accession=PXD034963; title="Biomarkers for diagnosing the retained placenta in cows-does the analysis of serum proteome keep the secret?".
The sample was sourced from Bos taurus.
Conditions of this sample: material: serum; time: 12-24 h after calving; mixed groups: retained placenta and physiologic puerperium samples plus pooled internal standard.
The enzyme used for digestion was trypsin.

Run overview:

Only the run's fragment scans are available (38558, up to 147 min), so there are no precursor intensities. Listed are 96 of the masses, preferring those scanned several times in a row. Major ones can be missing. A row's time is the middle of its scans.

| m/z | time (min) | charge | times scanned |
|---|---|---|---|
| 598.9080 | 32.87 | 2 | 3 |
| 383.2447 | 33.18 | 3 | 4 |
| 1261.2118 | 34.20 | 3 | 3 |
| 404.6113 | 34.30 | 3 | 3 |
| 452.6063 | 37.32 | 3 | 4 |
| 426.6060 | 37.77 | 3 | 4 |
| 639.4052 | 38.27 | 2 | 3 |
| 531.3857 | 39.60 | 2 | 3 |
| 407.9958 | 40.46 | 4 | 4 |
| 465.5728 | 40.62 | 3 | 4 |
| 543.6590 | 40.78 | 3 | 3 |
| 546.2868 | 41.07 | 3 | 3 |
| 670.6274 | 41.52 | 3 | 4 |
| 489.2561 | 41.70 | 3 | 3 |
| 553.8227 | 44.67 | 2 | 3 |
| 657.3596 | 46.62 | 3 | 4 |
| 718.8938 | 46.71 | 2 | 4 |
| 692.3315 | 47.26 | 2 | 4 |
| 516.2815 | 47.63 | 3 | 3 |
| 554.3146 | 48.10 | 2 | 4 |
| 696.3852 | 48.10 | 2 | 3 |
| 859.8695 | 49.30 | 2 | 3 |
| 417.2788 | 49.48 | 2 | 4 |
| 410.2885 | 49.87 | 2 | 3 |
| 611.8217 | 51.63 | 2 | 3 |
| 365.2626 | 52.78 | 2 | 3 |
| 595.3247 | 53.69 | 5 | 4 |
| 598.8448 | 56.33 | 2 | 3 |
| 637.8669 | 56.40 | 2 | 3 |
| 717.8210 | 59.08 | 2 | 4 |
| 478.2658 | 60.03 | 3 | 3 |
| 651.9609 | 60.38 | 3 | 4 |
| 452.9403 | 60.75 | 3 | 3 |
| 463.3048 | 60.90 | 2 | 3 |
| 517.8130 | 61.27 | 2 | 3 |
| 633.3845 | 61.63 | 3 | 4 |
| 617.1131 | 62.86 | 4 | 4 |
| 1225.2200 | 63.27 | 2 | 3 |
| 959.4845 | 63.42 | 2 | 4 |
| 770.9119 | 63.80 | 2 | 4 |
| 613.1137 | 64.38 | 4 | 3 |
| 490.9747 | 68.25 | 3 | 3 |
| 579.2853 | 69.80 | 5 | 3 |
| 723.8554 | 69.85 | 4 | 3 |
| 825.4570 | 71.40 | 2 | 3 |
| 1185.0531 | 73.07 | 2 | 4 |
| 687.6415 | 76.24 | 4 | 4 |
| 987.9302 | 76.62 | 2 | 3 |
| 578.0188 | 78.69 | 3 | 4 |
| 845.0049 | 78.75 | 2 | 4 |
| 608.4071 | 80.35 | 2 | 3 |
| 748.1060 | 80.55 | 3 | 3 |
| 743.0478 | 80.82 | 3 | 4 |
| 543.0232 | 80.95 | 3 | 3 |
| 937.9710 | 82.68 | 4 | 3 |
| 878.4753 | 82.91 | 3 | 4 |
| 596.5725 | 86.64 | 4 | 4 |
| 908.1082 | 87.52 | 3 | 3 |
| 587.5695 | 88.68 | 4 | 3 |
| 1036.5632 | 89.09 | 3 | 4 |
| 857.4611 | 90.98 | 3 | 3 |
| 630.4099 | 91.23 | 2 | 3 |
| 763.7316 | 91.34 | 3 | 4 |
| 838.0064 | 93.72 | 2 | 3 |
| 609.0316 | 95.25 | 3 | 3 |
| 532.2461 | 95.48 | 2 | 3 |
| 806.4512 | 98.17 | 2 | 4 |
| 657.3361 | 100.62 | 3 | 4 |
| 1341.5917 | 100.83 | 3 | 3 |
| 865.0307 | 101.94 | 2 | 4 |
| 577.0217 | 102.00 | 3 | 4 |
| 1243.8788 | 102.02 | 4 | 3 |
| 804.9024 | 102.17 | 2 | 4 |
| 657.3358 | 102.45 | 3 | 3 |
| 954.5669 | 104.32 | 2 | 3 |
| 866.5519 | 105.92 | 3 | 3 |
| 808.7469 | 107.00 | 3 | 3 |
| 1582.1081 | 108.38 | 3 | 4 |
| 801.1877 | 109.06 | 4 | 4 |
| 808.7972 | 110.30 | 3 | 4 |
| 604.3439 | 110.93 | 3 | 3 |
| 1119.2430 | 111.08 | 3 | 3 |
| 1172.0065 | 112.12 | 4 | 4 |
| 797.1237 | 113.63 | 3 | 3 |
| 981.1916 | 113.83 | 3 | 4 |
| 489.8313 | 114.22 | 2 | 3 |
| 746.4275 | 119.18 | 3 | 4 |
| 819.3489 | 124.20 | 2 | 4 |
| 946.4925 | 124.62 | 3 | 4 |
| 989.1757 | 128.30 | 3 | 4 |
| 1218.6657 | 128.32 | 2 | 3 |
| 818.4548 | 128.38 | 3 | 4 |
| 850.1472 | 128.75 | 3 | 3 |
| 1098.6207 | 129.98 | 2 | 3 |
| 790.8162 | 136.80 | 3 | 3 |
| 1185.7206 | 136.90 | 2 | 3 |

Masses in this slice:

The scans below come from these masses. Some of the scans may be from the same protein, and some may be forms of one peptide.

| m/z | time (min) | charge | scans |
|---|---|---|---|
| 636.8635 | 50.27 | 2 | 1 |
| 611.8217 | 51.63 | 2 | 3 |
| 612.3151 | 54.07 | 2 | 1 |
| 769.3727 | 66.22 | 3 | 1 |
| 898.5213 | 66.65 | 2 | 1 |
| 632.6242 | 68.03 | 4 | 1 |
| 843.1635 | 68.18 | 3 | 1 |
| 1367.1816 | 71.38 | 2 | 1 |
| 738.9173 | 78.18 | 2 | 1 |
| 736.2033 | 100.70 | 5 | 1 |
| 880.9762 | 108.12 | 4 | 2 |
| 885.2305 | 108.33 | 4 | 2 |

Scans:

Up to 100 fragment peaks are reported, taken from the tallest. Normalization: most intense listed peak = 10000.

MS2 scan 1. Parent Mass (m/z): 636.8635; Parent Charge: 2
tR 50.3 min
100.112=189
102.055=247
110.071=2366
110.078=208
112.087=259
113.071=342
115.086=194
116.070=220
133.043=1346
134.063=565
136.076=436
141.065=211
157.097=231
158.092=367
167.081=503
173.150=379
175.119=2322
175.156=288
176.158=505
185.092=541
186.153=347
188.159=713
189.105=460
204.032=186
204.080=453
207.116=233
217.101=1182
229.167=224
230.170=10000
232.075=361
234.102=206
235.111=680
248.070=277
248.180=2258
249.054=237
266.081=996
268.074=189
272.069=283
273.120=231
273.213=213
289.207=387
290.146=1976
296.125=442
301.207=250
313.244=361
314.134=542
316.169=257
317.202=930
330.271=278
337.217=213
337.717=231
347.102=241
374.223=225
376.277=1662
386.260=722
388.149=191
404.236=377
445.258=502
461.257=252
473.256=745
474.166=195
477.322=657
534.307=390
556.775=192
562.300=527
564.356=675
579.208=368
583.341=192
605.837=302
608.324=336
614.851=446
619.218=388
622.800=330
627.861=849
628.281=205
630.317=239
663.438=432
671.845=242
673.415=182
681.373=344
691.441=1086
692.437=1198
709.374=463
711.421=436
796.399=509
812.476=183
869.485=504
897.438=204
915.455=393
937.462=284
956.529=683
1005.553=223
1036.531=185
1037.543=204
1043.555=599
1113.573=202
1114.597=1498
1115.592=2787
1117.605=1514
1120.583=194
Best match: (tmt)-SSGTFSTK(tmt) (confidence 90%)
Protein: Alpha-2-macroglobulin (A2M, Q7SIH1)
Fragment matches: tag ion 230.170 | y(1) 376.277 | b(1) 317.202 | precursor-H2O++ 627.861 | y(7) 956.529 | y(3) 564.356 | y(2) 477.322 | b(4) 562.300 | b(6) 796.399 | y(6) 869.485 | b(5) 709.374 | y(4) 711.421 | a(4) 534.307 | a(1) 289.207 | b(2) 404.236 | a(5) 681.373 | b(3) 461.257 | b(7) 897.438 | y(5) 812.476

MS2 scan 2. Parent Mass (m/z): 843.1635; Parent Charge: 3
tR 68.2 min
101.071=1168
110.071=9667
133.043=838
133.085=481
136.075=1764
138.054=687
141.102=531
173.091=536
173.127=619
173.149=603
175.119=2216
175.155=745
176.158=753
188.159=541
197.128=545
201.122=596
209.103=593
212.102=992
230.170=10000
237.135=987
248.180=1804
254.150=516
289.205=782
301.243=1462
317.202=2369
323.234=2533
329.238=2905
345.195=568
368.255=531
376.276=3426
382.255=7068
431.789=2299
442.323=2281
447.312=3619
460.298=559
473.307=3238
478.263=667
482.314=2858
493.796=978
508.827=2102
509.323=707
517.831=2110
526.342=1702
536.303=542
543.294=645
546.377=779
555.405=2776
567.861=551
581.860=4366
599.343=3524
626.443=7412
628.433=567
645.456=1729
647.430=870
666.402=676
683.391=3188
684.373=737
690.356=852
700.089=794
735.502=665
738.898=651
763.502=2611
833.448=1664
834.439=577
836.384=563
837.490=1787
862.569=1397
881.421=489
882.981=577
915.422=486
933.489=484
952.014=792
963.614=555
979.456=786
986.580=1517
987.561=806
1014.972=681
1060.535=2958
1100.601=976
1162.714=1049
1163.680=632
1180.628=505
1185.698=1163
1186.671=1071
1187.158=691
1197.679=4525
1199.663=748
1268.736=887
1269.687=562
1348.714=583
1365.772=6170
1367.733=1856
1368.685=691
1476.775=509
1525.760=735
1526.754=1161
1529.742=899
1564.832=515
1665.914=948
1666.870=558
Best match: (tmt)-VILAHVTAQPAPNPEDLK(tmt)R (confidence 99%)
Protein: Alpha-2-macroglobulin (A2M, Q7SIH1)
Fragment matches: tag ion 230.170 | immonium H 110.071 | b(4) 626.443 | b(5)++ 382.255 | y(10) 1365.772 | y(8) 1197.679 | b(9)++ 581.860 | y(8)++ 599.343 | b(7)-H2O++ 473.307 | y(10)++ 683.391 | b(1) 329.238 | b(7)++ 482.314 | b(3) 555.405 | b(5) 763.502 | y(3)++ 323.234 | b(6)++ 431.789 | b(2) 442.323 | y(1) 175.119 | b(8)++ 517.831 | b(8)-H2O++ 508.827 | precursor-NH3+++ 837.490 | y(3) 645.456 | y(6) 986.580 | a(1) 301.243 | b(6) 862.569 | immonium Q 101.071 | b(9) 1162.714 | PN internal 212.102 | HV internal 237.135 | y(6)++ 493.796 | y(13) 1665.914 | a(5) 735.502 | y(11)-NH3++ 738.898 | VT-CO internal 173.127 | VT internal 201.122 | AH internal 209.103 | y(3)-NH3 628.433 | b(7) 963.614 | TA internal 173.091

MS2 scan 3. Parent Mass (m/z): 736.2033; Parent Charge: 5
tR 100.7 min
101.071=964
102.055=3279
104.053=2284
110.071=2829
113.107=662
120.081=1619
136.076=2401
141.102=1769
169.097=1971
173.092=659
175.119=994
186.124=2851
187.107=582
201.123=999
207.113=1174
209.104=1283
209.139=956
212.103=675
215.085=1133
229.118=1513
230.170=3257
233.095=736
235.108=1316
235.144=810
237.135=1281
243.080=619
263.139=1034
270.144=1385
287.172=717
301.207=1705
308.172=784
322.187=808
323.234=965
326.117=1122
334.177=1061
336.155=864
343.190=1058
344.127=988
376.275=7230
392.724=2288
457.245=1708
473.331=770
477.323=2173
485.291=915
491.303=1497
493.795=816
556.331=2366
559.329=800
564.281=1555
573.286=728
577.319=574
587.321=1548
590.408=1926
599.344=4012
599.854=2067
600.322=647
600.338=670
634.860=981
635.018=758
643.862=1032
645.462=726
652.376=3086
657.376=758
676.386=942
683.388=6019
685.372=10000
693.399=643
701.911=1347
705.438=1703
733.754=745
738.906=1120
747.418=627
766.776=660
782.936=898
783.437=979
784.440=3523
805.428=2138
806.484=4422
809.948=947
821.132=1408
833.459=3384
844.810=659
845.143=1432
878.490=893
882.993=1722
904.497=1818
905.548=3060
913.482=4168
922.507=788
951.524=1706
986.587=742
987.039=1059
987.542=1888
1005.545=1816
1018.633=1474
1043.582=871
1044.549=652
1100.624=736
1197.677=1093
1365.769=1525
Against scan 2, this peptide measures about 1149.51 Da heavier. Recurring here: that scan's y(3), y(3)++, y(6), y(6)++, y(8), y(8)++, y(10) and y(10)++.
Best match: (tmt)-APSAEVEMTAYVILAHVTAQPAPNPEDLK(tmt)R (confidence 99%)
Protein: Alpha-2-macroglobulin (A2M, Q7SIH1)
Fragment matches: b(5) 685.372 | y(10)++ 683.388 | b(7) 913.482 | y(8)++ 599.344 | b(6) 784.440 | y(13)++ 833.459 | immonium E 102.055 | tag ion 230.170 | immonium H 110.071 | immonium Y 136.076 | b(4) 556.331 | immonium M 104.053 | y(16)++ isotope 987.542 | y(14)++ 882.993 | y(15)++ 951.524 | b(1) 301.207 | y(10) 1365.769 | y(21)+++ isotope 845.143 | y(20)+++ 821.132 | y(11)-NH3++ 738.906 | y(8) 1197.677 | AYV internal 334.177 | y(16)++ 987.039 | y(1) 175.119 | y(9)++ 634.860 | y(12)++ isotope 783.437 | y(3)++ 323.234 | immonium Q 101.071 | b(3) 485.291 | y(12)++ 782.936 | y(22)+++ 878.490 | y(17)++ 1043.582 | TAY internal 336.155 | y(6)++ 493.795 | LAH internal 322.187 | AHV internal 308.172 | a(5) 657.376 | y(18)+++ 733.754 | y(6) 986.587 | y(7) 1100.624 | y(3) 645.462 | y(19)+++ 766.776 | y(21)+++ 844.810 | y(11)++ 747.418

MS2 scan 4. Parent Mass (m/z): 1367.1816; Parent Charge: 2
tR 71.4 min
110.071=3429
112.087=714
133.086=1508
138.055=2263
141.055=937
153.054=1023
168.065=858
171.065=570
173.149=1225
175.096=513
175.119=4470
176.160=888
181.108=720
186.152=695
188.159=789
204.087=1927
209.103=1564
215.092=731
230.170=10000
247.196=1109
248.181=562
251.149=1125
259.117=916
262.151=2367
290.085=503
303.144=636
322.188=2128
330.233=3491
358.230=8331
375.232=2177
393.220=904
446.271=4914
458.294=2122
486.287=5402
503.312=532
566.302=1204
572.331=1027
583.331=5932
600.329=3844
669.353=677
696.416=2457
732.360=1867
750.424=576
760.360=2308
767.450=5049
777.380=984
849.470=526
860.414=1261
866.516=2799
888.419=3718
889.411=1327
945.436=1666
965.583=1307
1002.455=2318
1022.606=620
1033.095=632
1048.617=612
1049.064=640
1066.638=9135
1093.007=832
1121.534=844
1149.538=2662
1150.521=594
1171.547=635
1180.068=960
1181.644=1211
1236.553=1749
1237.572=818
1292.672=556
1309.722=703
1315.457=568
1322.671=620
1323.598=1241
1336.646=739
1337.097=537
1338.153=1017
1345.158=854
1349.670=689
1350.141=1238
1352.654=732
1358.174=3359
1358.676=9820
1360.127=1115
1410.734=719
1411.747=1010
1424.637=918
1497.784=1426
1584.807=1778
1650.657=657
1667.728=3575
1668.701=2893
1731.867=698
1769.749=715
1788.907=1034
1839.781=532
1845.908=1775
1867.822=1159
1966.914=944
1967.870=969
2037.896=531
Best match: (tmt)-QQNC(cam)QGGFSSTQDTVVALHALSR (confidence 99%)
Protein: Alpha-2-macroglobulin (A2M, Q7SIH1)
Fragment matches: tag ion 230.170 | precursor-NH3++ 1358.676 | y(10) 1066.638 | b(1) 358.230 | y(5) 583.331 | b(2) 486.287 | y(7) 767.450 | y(4) 446.271 | y(1) 175.119 | b(3) 600.329 | b(5) 888.419 | b(13) 1667.728 | a(1) 330.233 | immonium H 110.071 | precursor-H2O++ 1358.174 | y(8) 866.516 | b(8) 1149.538 | y(6) 696.416 | y(2) 262.151 | b(7) 1002.455 | b(4) 760.360 | y(3) 375.232 | ALH internal 322.188 | a(2) 458.294 | a(4) 732.360 | y(15) 1584.807 | b(9) 1236.553 | b(6) 945.436 | HA internal 209.103 | y(14) 1497.784 | y(9) 965.583 | b(10) 1323.598 | y(11) 1181.644 | y(5)-NH3 566.302 | b(15) 1867.822 | LH internal 251.149 | y(17) 1788.907 | a(3) 572.331 | b(20)++ 1180.068 | b(16) 1966.914 | b(11) 1424.637 | a(8) 1121.534 | HA-CO internal 181.108 | immonium R-NH3 112.087 | y(12) 1309.722 | b(20)-NH3++ 1171.547 | y(10)-H2O 1048.617 | y(7)-NH3 750.424

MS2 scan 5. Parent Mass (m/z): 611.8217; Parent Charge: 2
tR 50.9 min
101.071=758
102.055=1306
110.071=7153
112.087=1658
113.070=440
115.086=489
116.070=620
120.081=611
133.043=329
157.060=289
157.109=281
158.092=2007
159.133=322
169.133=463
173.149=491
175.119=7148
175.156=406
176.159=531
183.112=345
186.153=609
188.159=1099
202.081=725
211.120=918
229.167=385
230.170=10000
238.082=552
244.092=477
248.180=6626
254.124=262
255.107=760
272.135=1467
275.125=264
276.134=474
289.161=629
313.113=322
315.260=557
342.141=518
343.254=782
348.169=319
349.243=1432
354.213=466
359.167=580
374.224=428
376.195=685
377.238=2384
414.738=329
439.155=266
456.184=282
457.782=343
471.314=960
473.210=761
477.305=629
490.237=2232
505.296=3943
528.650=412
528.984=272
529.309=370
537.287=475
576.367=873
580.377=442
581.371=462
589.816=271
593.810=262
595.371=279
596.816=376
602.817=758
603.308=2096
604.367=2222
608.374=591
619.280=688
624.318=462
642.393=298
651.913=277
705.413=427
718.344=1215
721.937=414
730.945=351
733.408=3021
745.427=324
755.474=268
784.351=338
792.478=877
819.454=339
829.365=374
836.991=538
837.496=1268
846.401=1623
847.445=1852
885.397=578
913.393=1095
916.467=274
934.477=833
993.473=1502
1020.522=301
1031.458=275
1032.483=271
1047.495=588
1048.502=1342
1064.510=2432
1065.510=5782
Best match: (tmt)-FQVENSNR (confidence 99%)
Protein: Alpha-2-macroglobulin (A2M, Q7SIH1)
Fragment matches: tag ion 230.170 | y(1) 175.119 | b(2) 505.296 | b(4) 733.408 | b(1) 377.238 | y(4) 490.237 | b(3) 604.367 | precursor-NH3++ 603.308 | y(1)-NH3 158.092 | b(5) 847.445 | immonium R-NH3 112.087 | y(7) 846.401 | y(2)-NH3 272.135 | a(1) 349.243 | immonium E 102.055 | y(6) 718.344 | a(3) 576.367 | b(6) 934.477 | y(4)-NH3 473.210 | precursor-H2O++ 602.817 | immonium Q 101.071 | y(5) 619.280 | y(3) 376.195 | y(2) 289.161 | a(2) 477.305 | immonium F 120.081 | y(3)-NH3 359.167 | a(4) 705.413 | a(5) 819.454 | y(1)-H2O 157.109 | b(6)-H2O 916.467

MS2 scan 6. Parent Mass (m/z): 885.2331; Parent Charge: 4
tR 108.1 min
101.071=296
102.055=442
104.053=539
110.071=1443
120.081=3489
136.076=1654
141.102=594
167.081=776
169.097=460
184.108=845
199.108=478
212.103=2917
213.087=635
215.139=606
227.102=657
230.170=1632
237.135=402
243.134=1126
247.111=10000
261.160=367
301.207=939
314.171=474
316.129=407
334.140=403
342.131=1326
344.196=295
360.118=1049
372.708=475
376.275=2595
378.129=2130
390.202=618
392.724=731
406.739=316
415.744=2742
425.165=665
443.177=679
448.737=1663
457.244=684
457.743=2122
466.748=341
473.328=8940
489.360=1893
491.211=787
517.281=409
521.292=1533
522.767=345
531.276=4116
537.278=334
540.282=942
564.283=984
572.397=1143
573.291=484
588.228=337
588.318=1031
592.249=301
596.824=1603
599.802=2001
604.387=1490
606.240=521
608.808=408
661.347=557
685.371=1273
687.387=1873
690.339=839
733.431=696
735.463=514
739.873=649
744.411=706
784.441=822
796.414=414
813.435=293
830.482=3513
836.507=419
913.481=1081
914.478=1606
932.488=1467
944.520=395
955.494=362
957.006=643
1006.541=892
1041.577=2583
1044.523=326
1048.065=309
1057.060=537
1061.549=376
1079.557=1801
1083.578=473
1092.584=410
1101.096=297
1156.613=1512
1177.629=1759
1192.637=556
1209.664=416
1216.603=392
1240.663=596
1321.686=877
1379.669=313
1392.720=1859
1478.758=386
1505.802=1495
Best match: (tmt)-APSAEVEMTAYVILAHVTAQP(ox)APNPEDLK(tmt) as its M+1 isotope (confidence 90%)
Protein: Alpha-2-macroglobulin (A2M, Q7SIH1)
Fragment matches: y(5) 830.482 | y(5)++ 415.744 | y(1) 376.275 | y(7) 1041.577 | y(2) 489.360 | y(28)+++ 1079.557 | immonium Y 136.076 | tag ion 230.170 | b(7) isotope 914.478 | y(7)++ 521.292 | b(20)++ 1156.613 | y(3) 604.387 | immonium H 110.071 | PED internal 342.131 | b(5) 685.371 | b(7) 913.481 | b(1) 301.207 | b(17)++ 1006.541 | b(6) 784.441 | y(4) 733.431 | b(16)++ 957.006 | immonium M 104.053 | b(18)++ 1057.060 | b(19)-H2O++ 1083.578 | immonium E 102.055 | b(19)++ 1092.584 | y(6) 944.520 | b(10) 1216.603 | b(8) 1044.523 | y(5)-H2O++ 406.739 | b(11) 1379.669 | b(18)-H2O++ 1048.065 | immonium Q 101.071

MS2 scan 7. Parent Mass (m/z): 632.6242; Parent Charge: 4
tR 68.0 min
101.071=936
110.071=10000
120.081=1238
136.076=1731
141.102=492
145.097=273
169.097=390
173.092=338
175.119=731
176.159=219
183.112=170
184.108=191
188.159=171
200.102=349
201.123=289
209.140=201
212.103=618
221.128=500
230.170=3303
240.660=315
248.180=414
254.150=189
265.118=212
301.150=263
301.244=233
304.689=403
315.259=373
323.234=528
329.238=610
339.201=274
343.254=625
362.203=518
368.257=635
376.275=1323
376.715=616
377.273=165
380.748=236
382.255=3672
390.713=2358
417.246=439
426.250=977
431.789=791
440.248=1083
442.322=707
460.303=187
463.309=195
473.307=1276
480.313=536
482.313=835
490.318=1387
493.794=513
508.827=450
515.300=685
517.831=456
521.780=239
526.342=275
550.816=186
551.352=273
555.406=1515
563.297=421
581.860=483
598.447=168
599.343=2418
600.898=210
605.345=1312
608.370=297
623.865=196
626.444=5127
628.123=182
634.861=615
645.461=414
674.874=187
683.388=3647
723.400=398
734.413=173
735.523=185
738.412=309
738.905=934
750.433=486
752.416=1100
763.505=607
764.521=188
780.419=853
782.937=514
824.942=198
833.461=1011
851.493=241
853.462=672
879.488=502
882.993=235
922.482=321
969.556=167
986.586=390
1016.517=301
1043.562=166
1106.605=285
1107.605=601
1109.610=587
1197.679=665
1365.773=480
The same neutral mass as scan 2, in a different charge state and at about the same time. The peaks in common include that scan's y(3), y(3)++, y(6), y(6)++, y(8), y(8)++, y(10) and y(10)++.
Best match: (tmt)-VILAHVTAQPAPNPEDLK(tmt)R (confidence 99%)
Protein: Alpha-2-macroglobulin (A2M, Q7SIH1)
Fragment matches: immonium H 110.071 | b(4) 626.444 | b(5)++ 382.255 | y(10)++ 683.388 | tag ion 230.170 | y(8)++ 599.343 | b(3) 555.406 | b(7)-H2O++ 473.307 | y(13)++ 833.461 | immonium Q 101.071 | y(11)-NH3++ 738.905 | b(7)++ 482.313 | b(6)++ 431.789 | y(1) 175.119 | b(2) 442.322 | y(8) 1197.679 | PN internal 212.103 | y(9)++ 634.861 | b(1) 329.238 | b(5) 763.505 | y(3)++ 323.234 | y(12)++ 782.937 | y(6)++ 493.794 | PA-CO internal 141.102 | b(9)++ 581.860 | y(10) 1365.773 | b(8)++ 517.831 | b(8)-H2O++ 508.827 | y(3) 645.461 | PA internal 169.097 | y(6) 986.586 | AQ internal 200.102 | TA internal 173.092 | y(11)-H2O++ 738.412 | VT internal 201.123 | TA-CO internal 145.097 | TAQ internal 301.150 | y(4)++ 380.748 | y(14)++ 882.993 | a(1) 301.244 | y(13)-NH3++ 824.942 | PN-CO internal 184.108 | y(10)-NH3++ 674.874 | y(7)++ 550.816 | precursor-H2O++++ 628.123 | VT-H2O internal 183.112 | a(4) 598.447 | y(6)-NH3 969.556

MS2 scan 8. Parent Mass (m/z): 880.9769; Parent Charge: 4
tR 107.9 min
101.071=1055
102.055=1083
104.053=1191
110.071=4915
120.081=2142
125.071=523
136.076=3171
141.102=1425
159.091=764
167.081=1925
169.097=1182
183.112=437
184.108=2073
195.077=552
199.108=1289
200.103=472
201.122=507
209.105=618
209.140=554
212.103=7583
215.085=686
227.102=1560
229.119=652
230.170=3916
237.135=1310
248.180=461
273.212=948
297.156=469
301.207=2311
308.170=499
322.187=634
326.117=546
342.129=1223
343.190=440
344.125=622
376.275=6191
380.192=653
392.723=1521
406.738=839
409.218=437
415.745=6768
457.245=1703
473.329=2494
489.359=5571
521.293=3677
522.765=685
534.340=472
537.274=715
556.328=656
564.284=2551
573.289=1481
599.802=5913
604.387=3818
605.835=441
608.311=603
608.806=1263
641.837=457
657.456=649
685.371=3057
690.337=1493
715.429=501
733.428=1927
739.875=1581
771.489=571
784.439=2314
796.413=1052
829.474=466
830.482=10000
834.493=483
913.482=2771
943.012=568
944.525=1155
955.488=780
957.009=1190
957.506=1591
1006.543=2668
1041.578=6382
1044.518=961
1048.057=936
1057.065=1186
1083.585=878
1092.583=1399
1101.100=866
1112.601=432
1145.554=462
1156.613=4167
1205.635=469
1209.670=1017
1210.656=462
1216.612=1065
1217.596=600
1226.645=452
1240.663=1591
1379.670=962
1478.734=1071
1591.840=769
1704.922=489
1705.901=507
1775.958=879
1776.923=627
Relative to scan 3, this peptide measures about 156.10 Da lighter. Shared peaks include scan 3's b(1), b(4), b(5), b(6) and b(7). Moved by the same mass, divided by the ion's charge: that scan's y(3) to 489.359 (y(2) here), y(6) to 830.482 (y(5) here), y(6)++ to 415.745 (y(5)++ here), y(7) to 944.525 (y(6) here), y(8) to 1041.578 (y(7) here).
Best match: (tmt)-APSAEVEMTAYVILAHVTAQPAPNPEDLK(tmt) (confidence 99%)
Protein: Alpha-2-macroglobulin (A2M, Q7SIH1)
Fragment matches: y(5) 830.482 | PN internal 212.103 | y(5)++ 415.745 | y(7) 1041.578 | y(1) 376.275 | y(2) 489.359 | immonium H 110.071 | b(20)++ 1156.613 | tag ion 230.170 | y(3) 604.387 | y(7)++ 521.293 | immonium Y 136.076 | b(5) 685.371 | b(7) 913.482 | b(17)++ 1006.543 | b(6) 784.439 | b(1) 301.207 | PN-CO internal 184.108 | y(4) 733.428 | b(16)++ isotope 957.506 | b(22)++ 1240.663 | PE internal 227.102 | PA-CO internal 141.102 | b(19)++ 1092.583 | HV internal 237.135 | PE-CO internal 199.108 | PED internal 342.129 | immonium M 104.053 | b(16)++ 957.009 | b(18)++ 1057.065 | PA internal 169.097 | y(6) 944.525 | immonium E 102.055 | b(12) 1478.734 | b(10) 1216.612 | immonium Q 101.071 | y(9) 1209.670 | b(11) 1379.670 | b(8) 1044.518 | a(1) 273.212 | b(18)-H2O++ 1048.057 | b(15) 1775.958 | b(19)-H2O++ 1083.585 | y(5)-H2O++ 406.738 | b(4) 556.328 | PAPN internal 380.192 | EV internal 229.119 | LAH internal 322.187 | AH internal 209.105 | HV-CO internal 209.140 | VT internal 201.122 | AHV internal 308.170 | b(14) 1704.922 | AQ internal 200.103 | AQP internal 297.156 | VT-H2O internal 183.112 | AHVT internal 409.218

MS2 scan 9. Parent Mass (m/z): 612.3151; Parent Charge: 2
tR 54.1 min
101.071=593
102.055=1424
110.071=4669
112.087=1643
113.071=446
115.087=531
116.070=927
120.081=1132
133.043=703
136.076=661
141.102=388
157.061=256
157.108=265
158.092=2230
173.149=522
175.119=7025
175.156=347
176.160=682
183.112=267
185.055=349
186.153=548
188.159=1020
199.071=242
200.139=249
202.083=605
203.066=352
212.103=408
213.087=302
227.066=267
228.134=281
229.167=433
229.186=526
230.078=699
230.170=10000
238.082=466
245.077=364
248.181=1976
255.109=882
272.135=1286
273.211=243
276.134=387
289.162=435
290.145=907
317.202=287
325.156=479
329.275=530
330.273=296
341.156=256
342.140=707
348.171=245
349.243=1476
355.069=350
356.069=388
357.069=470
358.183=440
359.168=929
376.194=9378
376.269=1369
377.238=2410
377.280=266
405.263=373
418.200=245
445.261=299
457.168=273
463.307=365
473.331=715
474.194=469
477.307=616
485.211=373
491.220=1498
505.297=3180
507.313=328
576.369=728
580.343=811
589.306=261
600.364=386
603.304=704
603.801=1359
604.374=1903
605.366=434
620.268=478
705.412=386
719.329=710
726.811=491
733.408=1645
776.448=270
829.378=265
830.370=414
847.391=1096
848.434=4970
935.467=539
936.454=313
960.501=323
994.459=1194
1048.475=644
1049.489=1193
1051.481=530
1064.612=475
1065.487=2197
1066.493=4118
Compared with scan 5, this peptide measures about 0.99 Da heavier. Recurring here: that scan's b(1), b(2), b(4), y(1), y(2) and y(3). Moved by the same mass: scan 5's b(5) to 848.434, b(6) to 935.467, y(4) to 491.220, y(5) to 620.268, y(6) to 719.329.
Best match: (tmt)-FQVEN(deam)SNR (confidence 99%)
Protein: Alpha-2-macroglobulin (A2M, Q7SIH1)
Fragment matches: tag ion 230.170 | y(3) 376.194 | y(1) 175.119 | b(5) 848.434 | b(2) 505.297 | b(1) 377.238 | y(1)-NH3 158.092 | b(4) 733.408 | immonium R-NH3 112.087 | y(4) 491.220 | a(1) 349.243 | immonium E 102.055 | precursor-NH3++ 603.801 | y(2)-NH3 272.135 | immonium F 120.081 | y(7) 847.391 | y(3)-NH3 359.168 | a(3) 576.369 | y(6) 719.329 | precursor-H2O++ 603.304 | a(2) 477.307 | SN internal 202.083 | immonium Q 101.071 | b(6) 935.467 | y(5) 620.268 | y(4)-NH3 474.194 | y(3)-H2O 358.183 | y(2) 289.162 | y(7)-NH3 830.370 | a(4) 705.412 | EN(deam) internal 245.077 | N(deam)S internal 203.066 | N(deam)S-H2O internal 185.055 | QV internal 228.134 | EN(deam)-H2O internal 227.066 | y(1)-H2O 157.108 | y(7)-H2O 829.378 | QV-CO internal 200.139

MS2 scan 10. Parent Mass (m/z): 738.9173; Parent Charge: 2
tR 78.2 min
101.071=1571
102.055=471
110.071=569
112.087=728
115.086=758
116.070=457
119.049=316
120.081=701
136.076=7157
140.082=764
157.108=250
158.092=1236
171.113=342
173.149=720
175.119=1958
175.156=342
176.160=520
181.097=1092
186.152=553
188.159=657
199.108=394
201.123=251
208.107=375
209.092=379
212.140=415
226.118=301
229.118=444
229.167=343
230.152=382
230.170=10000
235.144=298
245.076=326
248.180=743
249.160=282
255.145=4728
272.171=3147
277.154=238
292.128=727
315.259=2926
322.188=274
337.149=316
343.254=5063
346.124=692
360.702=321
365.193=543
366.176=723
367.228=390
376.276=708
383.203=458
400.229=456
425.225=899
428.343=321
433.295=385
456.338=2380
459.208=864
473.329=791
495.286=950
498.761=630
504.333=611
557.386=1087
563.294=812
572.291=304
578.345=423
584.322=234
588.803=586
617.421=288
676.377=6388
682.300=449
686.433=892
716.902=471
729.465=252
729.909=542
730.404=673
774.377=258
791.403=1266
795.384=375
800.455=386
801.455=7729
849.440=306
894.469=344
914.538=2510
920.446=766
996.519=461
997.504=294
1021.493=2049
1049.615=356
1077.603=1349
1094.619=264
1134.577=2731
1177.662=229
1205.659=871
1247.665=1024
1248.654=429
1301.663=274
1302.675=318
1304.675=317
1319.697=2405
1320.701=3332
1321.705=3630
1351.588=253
Best match: (tmt)-LLTEDIYQPR (confidence 99%)
Protein: Alpha-2-macroglobulin (A2M, Q7SIH1)
Fragment matches: tag ion 230.170 | b(5) 801.455 | immonium Y 136.076 | y(5) 676.377 | b(1) 343.254 | y(2)-NH3 255.145 | y(2) 272.171 | a(1) 315.259 | y(9) 1134.577 | b(6) 914.538 | b(2) 456.338 | y(8) 1021.493 | y(1) 175.119 | immonium Q 101.071 | b(7) 1077.603 | y(6) 791.403 | y(1)-NH3 158.092 | b(3) 557.386 | b(4) 686.433 | b(8) 1205.659 | LTED internal 459.208 | y(4) 563.294 | y(7) 920.446 | immonium R-NH3 112.087 | YQ internal 292.128 | TED internal 346.124 | precursor-NH3++ 730.404 | precursor-H2O++ 729.909 | immonium E 102.055 | y(3)-NH3 383.203 | y(3) 400.229 | DI internal 229.118 | ED internal 245.076 | a(2) 428.343 | QP internal 226.118 | IY-CO internal 249.160 | y(6)-NH3 774.377 | DI-CO internal 201.123 | y(1)-H2O 157.108 | IY internal 277.154 | a(8) 1177.662

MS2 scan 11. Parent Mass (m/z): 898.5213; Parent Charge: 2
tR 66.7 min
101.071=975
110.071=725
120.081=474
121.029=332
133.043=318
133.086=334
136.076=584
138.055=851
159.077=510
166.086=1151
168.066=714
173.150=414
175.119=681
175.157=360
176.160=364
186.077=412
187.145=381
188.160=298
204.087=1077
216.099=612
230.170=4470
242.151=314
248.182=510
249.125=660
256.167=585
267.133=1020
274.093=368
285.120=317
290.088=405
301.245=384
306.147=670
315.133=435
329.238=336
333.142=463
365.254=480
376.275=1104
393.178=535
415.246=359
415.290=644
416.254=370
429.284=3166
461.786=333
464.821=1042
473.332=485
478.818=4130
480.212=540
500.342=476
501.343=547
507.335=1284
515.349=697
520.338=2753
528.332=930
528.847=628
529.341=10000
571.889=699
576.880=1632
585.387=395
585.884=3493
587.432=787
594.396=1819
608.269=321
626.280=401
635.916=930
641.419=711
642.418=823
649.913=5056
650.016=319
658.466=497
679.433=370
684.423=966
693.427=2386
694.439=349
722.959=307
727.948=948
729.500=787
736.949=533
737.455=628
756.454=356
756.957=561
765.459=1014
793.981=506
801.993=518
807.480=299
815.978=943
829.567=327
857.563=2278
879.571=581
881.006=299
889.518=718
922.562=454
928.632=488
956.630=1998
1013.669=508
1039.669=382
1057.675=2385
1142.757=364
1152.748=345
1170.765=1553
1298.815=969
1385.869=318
Best match: (tmt)-K(tmt)AAQVTIQSSGTF (confidence 99%)
Protein: Alpha-2-macroglobulin (A2M, Q7SIH1)
Fragment matches: b(6)++ 529.341 | b(8)++ 649.913 | tag ion 230.170 | b(7)++ 585.884 | b(6)-H2O++ 520.338 | b(9)++ 693.427 | b(6) 1057.675 | b(4) 857.563 | b(5) 956.630 | b(7)-H2O++ 576.880 | b(7) 1170.765 | y(1) 166.086 | y(2) 267.133 | b(11)++ 765.459 | immonium Q 101.071 | b(8) 1298.815 | b(9)-H2O++ 684.423 | b(10)-H2O++ 727.948 | b(12)++ 815.978 | b(1) 587.432 | b(3) 729.500 | precursor-H2O++ 889.518 | y(3)-H2O 306.147 | y(2)-H2O 249.125 | b(10)++ isotope 737.455 | QS internal 216.099 | b(11)-H2O++ isotope 756.957 | y(5)-H2O 480.212 | y(4)-H2O 393.178 | b(10)++ 736.949 | GT internal 159.077 | b(2) 658.466 | a(5) 928.632 | immonium F 120.081 | SSGT internal 333.142 | y(6) 626.280 | b(6)-H2O 1039.669 | b(11)-H2O++ 756.454 | b(7)-H2O 1152.748 | a(4) 829.567 | y(6)-H2O 608.269 | b(9) 1385.869 | IQ internal 242.151

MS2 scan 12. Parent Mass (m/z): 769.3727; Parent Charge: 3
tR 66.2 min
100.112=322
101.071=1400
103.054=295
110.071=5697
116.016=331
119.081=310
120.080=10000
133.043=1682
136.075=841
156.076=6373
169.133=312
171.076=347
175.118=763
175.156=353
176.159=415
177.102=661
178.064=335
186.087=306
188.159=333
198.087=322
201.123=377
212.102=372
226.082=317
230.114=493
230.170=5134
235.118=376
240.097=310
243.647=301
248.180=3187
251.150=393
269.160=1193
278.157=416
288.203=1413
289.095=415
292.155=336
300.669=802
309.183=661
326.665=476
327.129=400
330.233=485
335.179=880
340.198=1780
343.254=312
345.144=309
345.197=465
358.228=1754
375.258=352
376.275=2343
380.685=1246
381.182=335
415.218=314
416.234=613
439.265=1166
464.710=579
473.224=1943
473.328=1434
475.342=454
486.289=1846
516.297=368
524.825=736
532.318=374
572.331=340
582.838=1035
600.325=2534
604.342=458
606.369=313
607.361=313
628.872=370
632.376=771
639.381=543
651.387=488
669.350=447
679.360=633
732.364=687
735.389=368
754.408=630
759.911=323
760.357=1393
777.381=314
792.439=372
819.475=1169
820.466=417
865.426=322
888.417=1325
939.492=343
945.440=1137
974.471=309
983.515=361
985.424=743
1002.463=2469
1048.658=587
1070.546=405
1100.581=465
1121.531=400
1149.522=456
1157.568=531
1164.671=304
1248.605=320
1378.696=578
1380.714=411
Against scan 4, the neutral mass is about 427.25 Da lighter. Recurring here: that scan's b(1), b(2), b(3), b(4), b(5), b(6), b(7) and b(8). Shifted by that mass: that scan's y(5) to 156.076 (y(1) here), y(6) to 269.160 (y(2) here), y(7) to 340.198 (y(3) here), y(8) to 439.265 (y(4) here), y(10) to 639.381 (y(6) here).
Best match: (tmt)-QQNC(cam)QGGFSSTQDTVVALH (confidence 99%)
Protein: Alpha-2-macroglobulin (A2M, Q7SIH1)
Fragment matches: immonium F 120.080 | y(1) 156.076 | immonium H 110.071 | tag ion 230.170 | b(3) 600.325 | b(7) 1002.463 | b(2) 486.289 | y(3) 340.198 | b(1) 358.228 | immonium C(cam) 133.043 | immonium Q 101.071 | b(4) 760.357 | b(5) 888.417 | y(2) 269.160 | y(4) 439.265 | b(6) 945.440 | a(4) 732.364 | y(7) 754.408 | y(6) 639.381 | y(11) 1157.568 | TQ internal 230.114 | a(1) 330.233 | b(8) 1149.522 | C(cam)Q internal 289.095 | y(10) 1070.546 | a(8) 1121.531 | y(2)-H2O 251.150 | TV internal 201.123 | TQ-H2O internal 212.102 | y(9) 983.515 | a(3) 572.331 | DTVV internal 415.218 | a(7) 974.471 | QG internal 186.087

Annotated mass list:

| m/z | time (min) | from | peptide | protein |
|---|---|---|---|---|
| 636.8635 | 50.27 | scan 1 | (tmt)-SSGTFSTK(tmt) | A2M |
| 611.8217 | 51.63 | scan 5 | (tmt)-FQVENSNR | A2M |
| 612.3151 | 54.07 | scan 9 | (tmt)-FQVEN(deam)SNR | A2M |
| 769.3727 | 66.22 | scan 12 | (tmt)-QQNC(cam)QGGFSSTQDTVVALH | A2M |
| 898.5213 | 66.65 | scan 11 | (tmt)-K(tmt)AAQVTIQSSGTF | A2M |
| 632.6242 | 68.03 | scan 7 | (tmt)-VILAHVTAQPAPNPEDLK(tmt)R | A2M |
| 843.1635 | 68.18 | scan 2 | (tmt)-VILAHVTAQPAPNPEDLK(tmt)R | A2M |
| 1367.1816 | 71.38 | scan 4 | (tmt)-QQNC(cam)QGGFSSTQDTVVALHALSR | A2M |
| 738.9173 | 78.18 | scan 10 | (tmt)-LLTEDIYQPR | A2M |
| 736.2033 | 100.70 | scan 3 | (tmt)-APSAEVEMTAYVILAHVTAQPAPNPEDLK(tmt)R | A2M |
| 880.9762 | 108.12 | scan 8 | (tmt)-APSAEVEMTAYVILAHVTAQPAPNPEDLK(tmt) | A2M |
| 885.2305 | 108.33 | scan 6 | (tmt)-APSAEVEMTAYVILAHVTAQP(ox)APNPEDLK(tmt) as its M+1 isotope | A2M |

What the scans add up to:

- Scans 1, 2, 3, 4, 5, 6, 7, 8, 9, 10, 11 and 12: 9 peptides of Alpha-2-macroglobulin (A2M, Q7SIH1). These scans cover residues 1228-1267, 1278-1300 and 1311-1334 of its 1510 residues.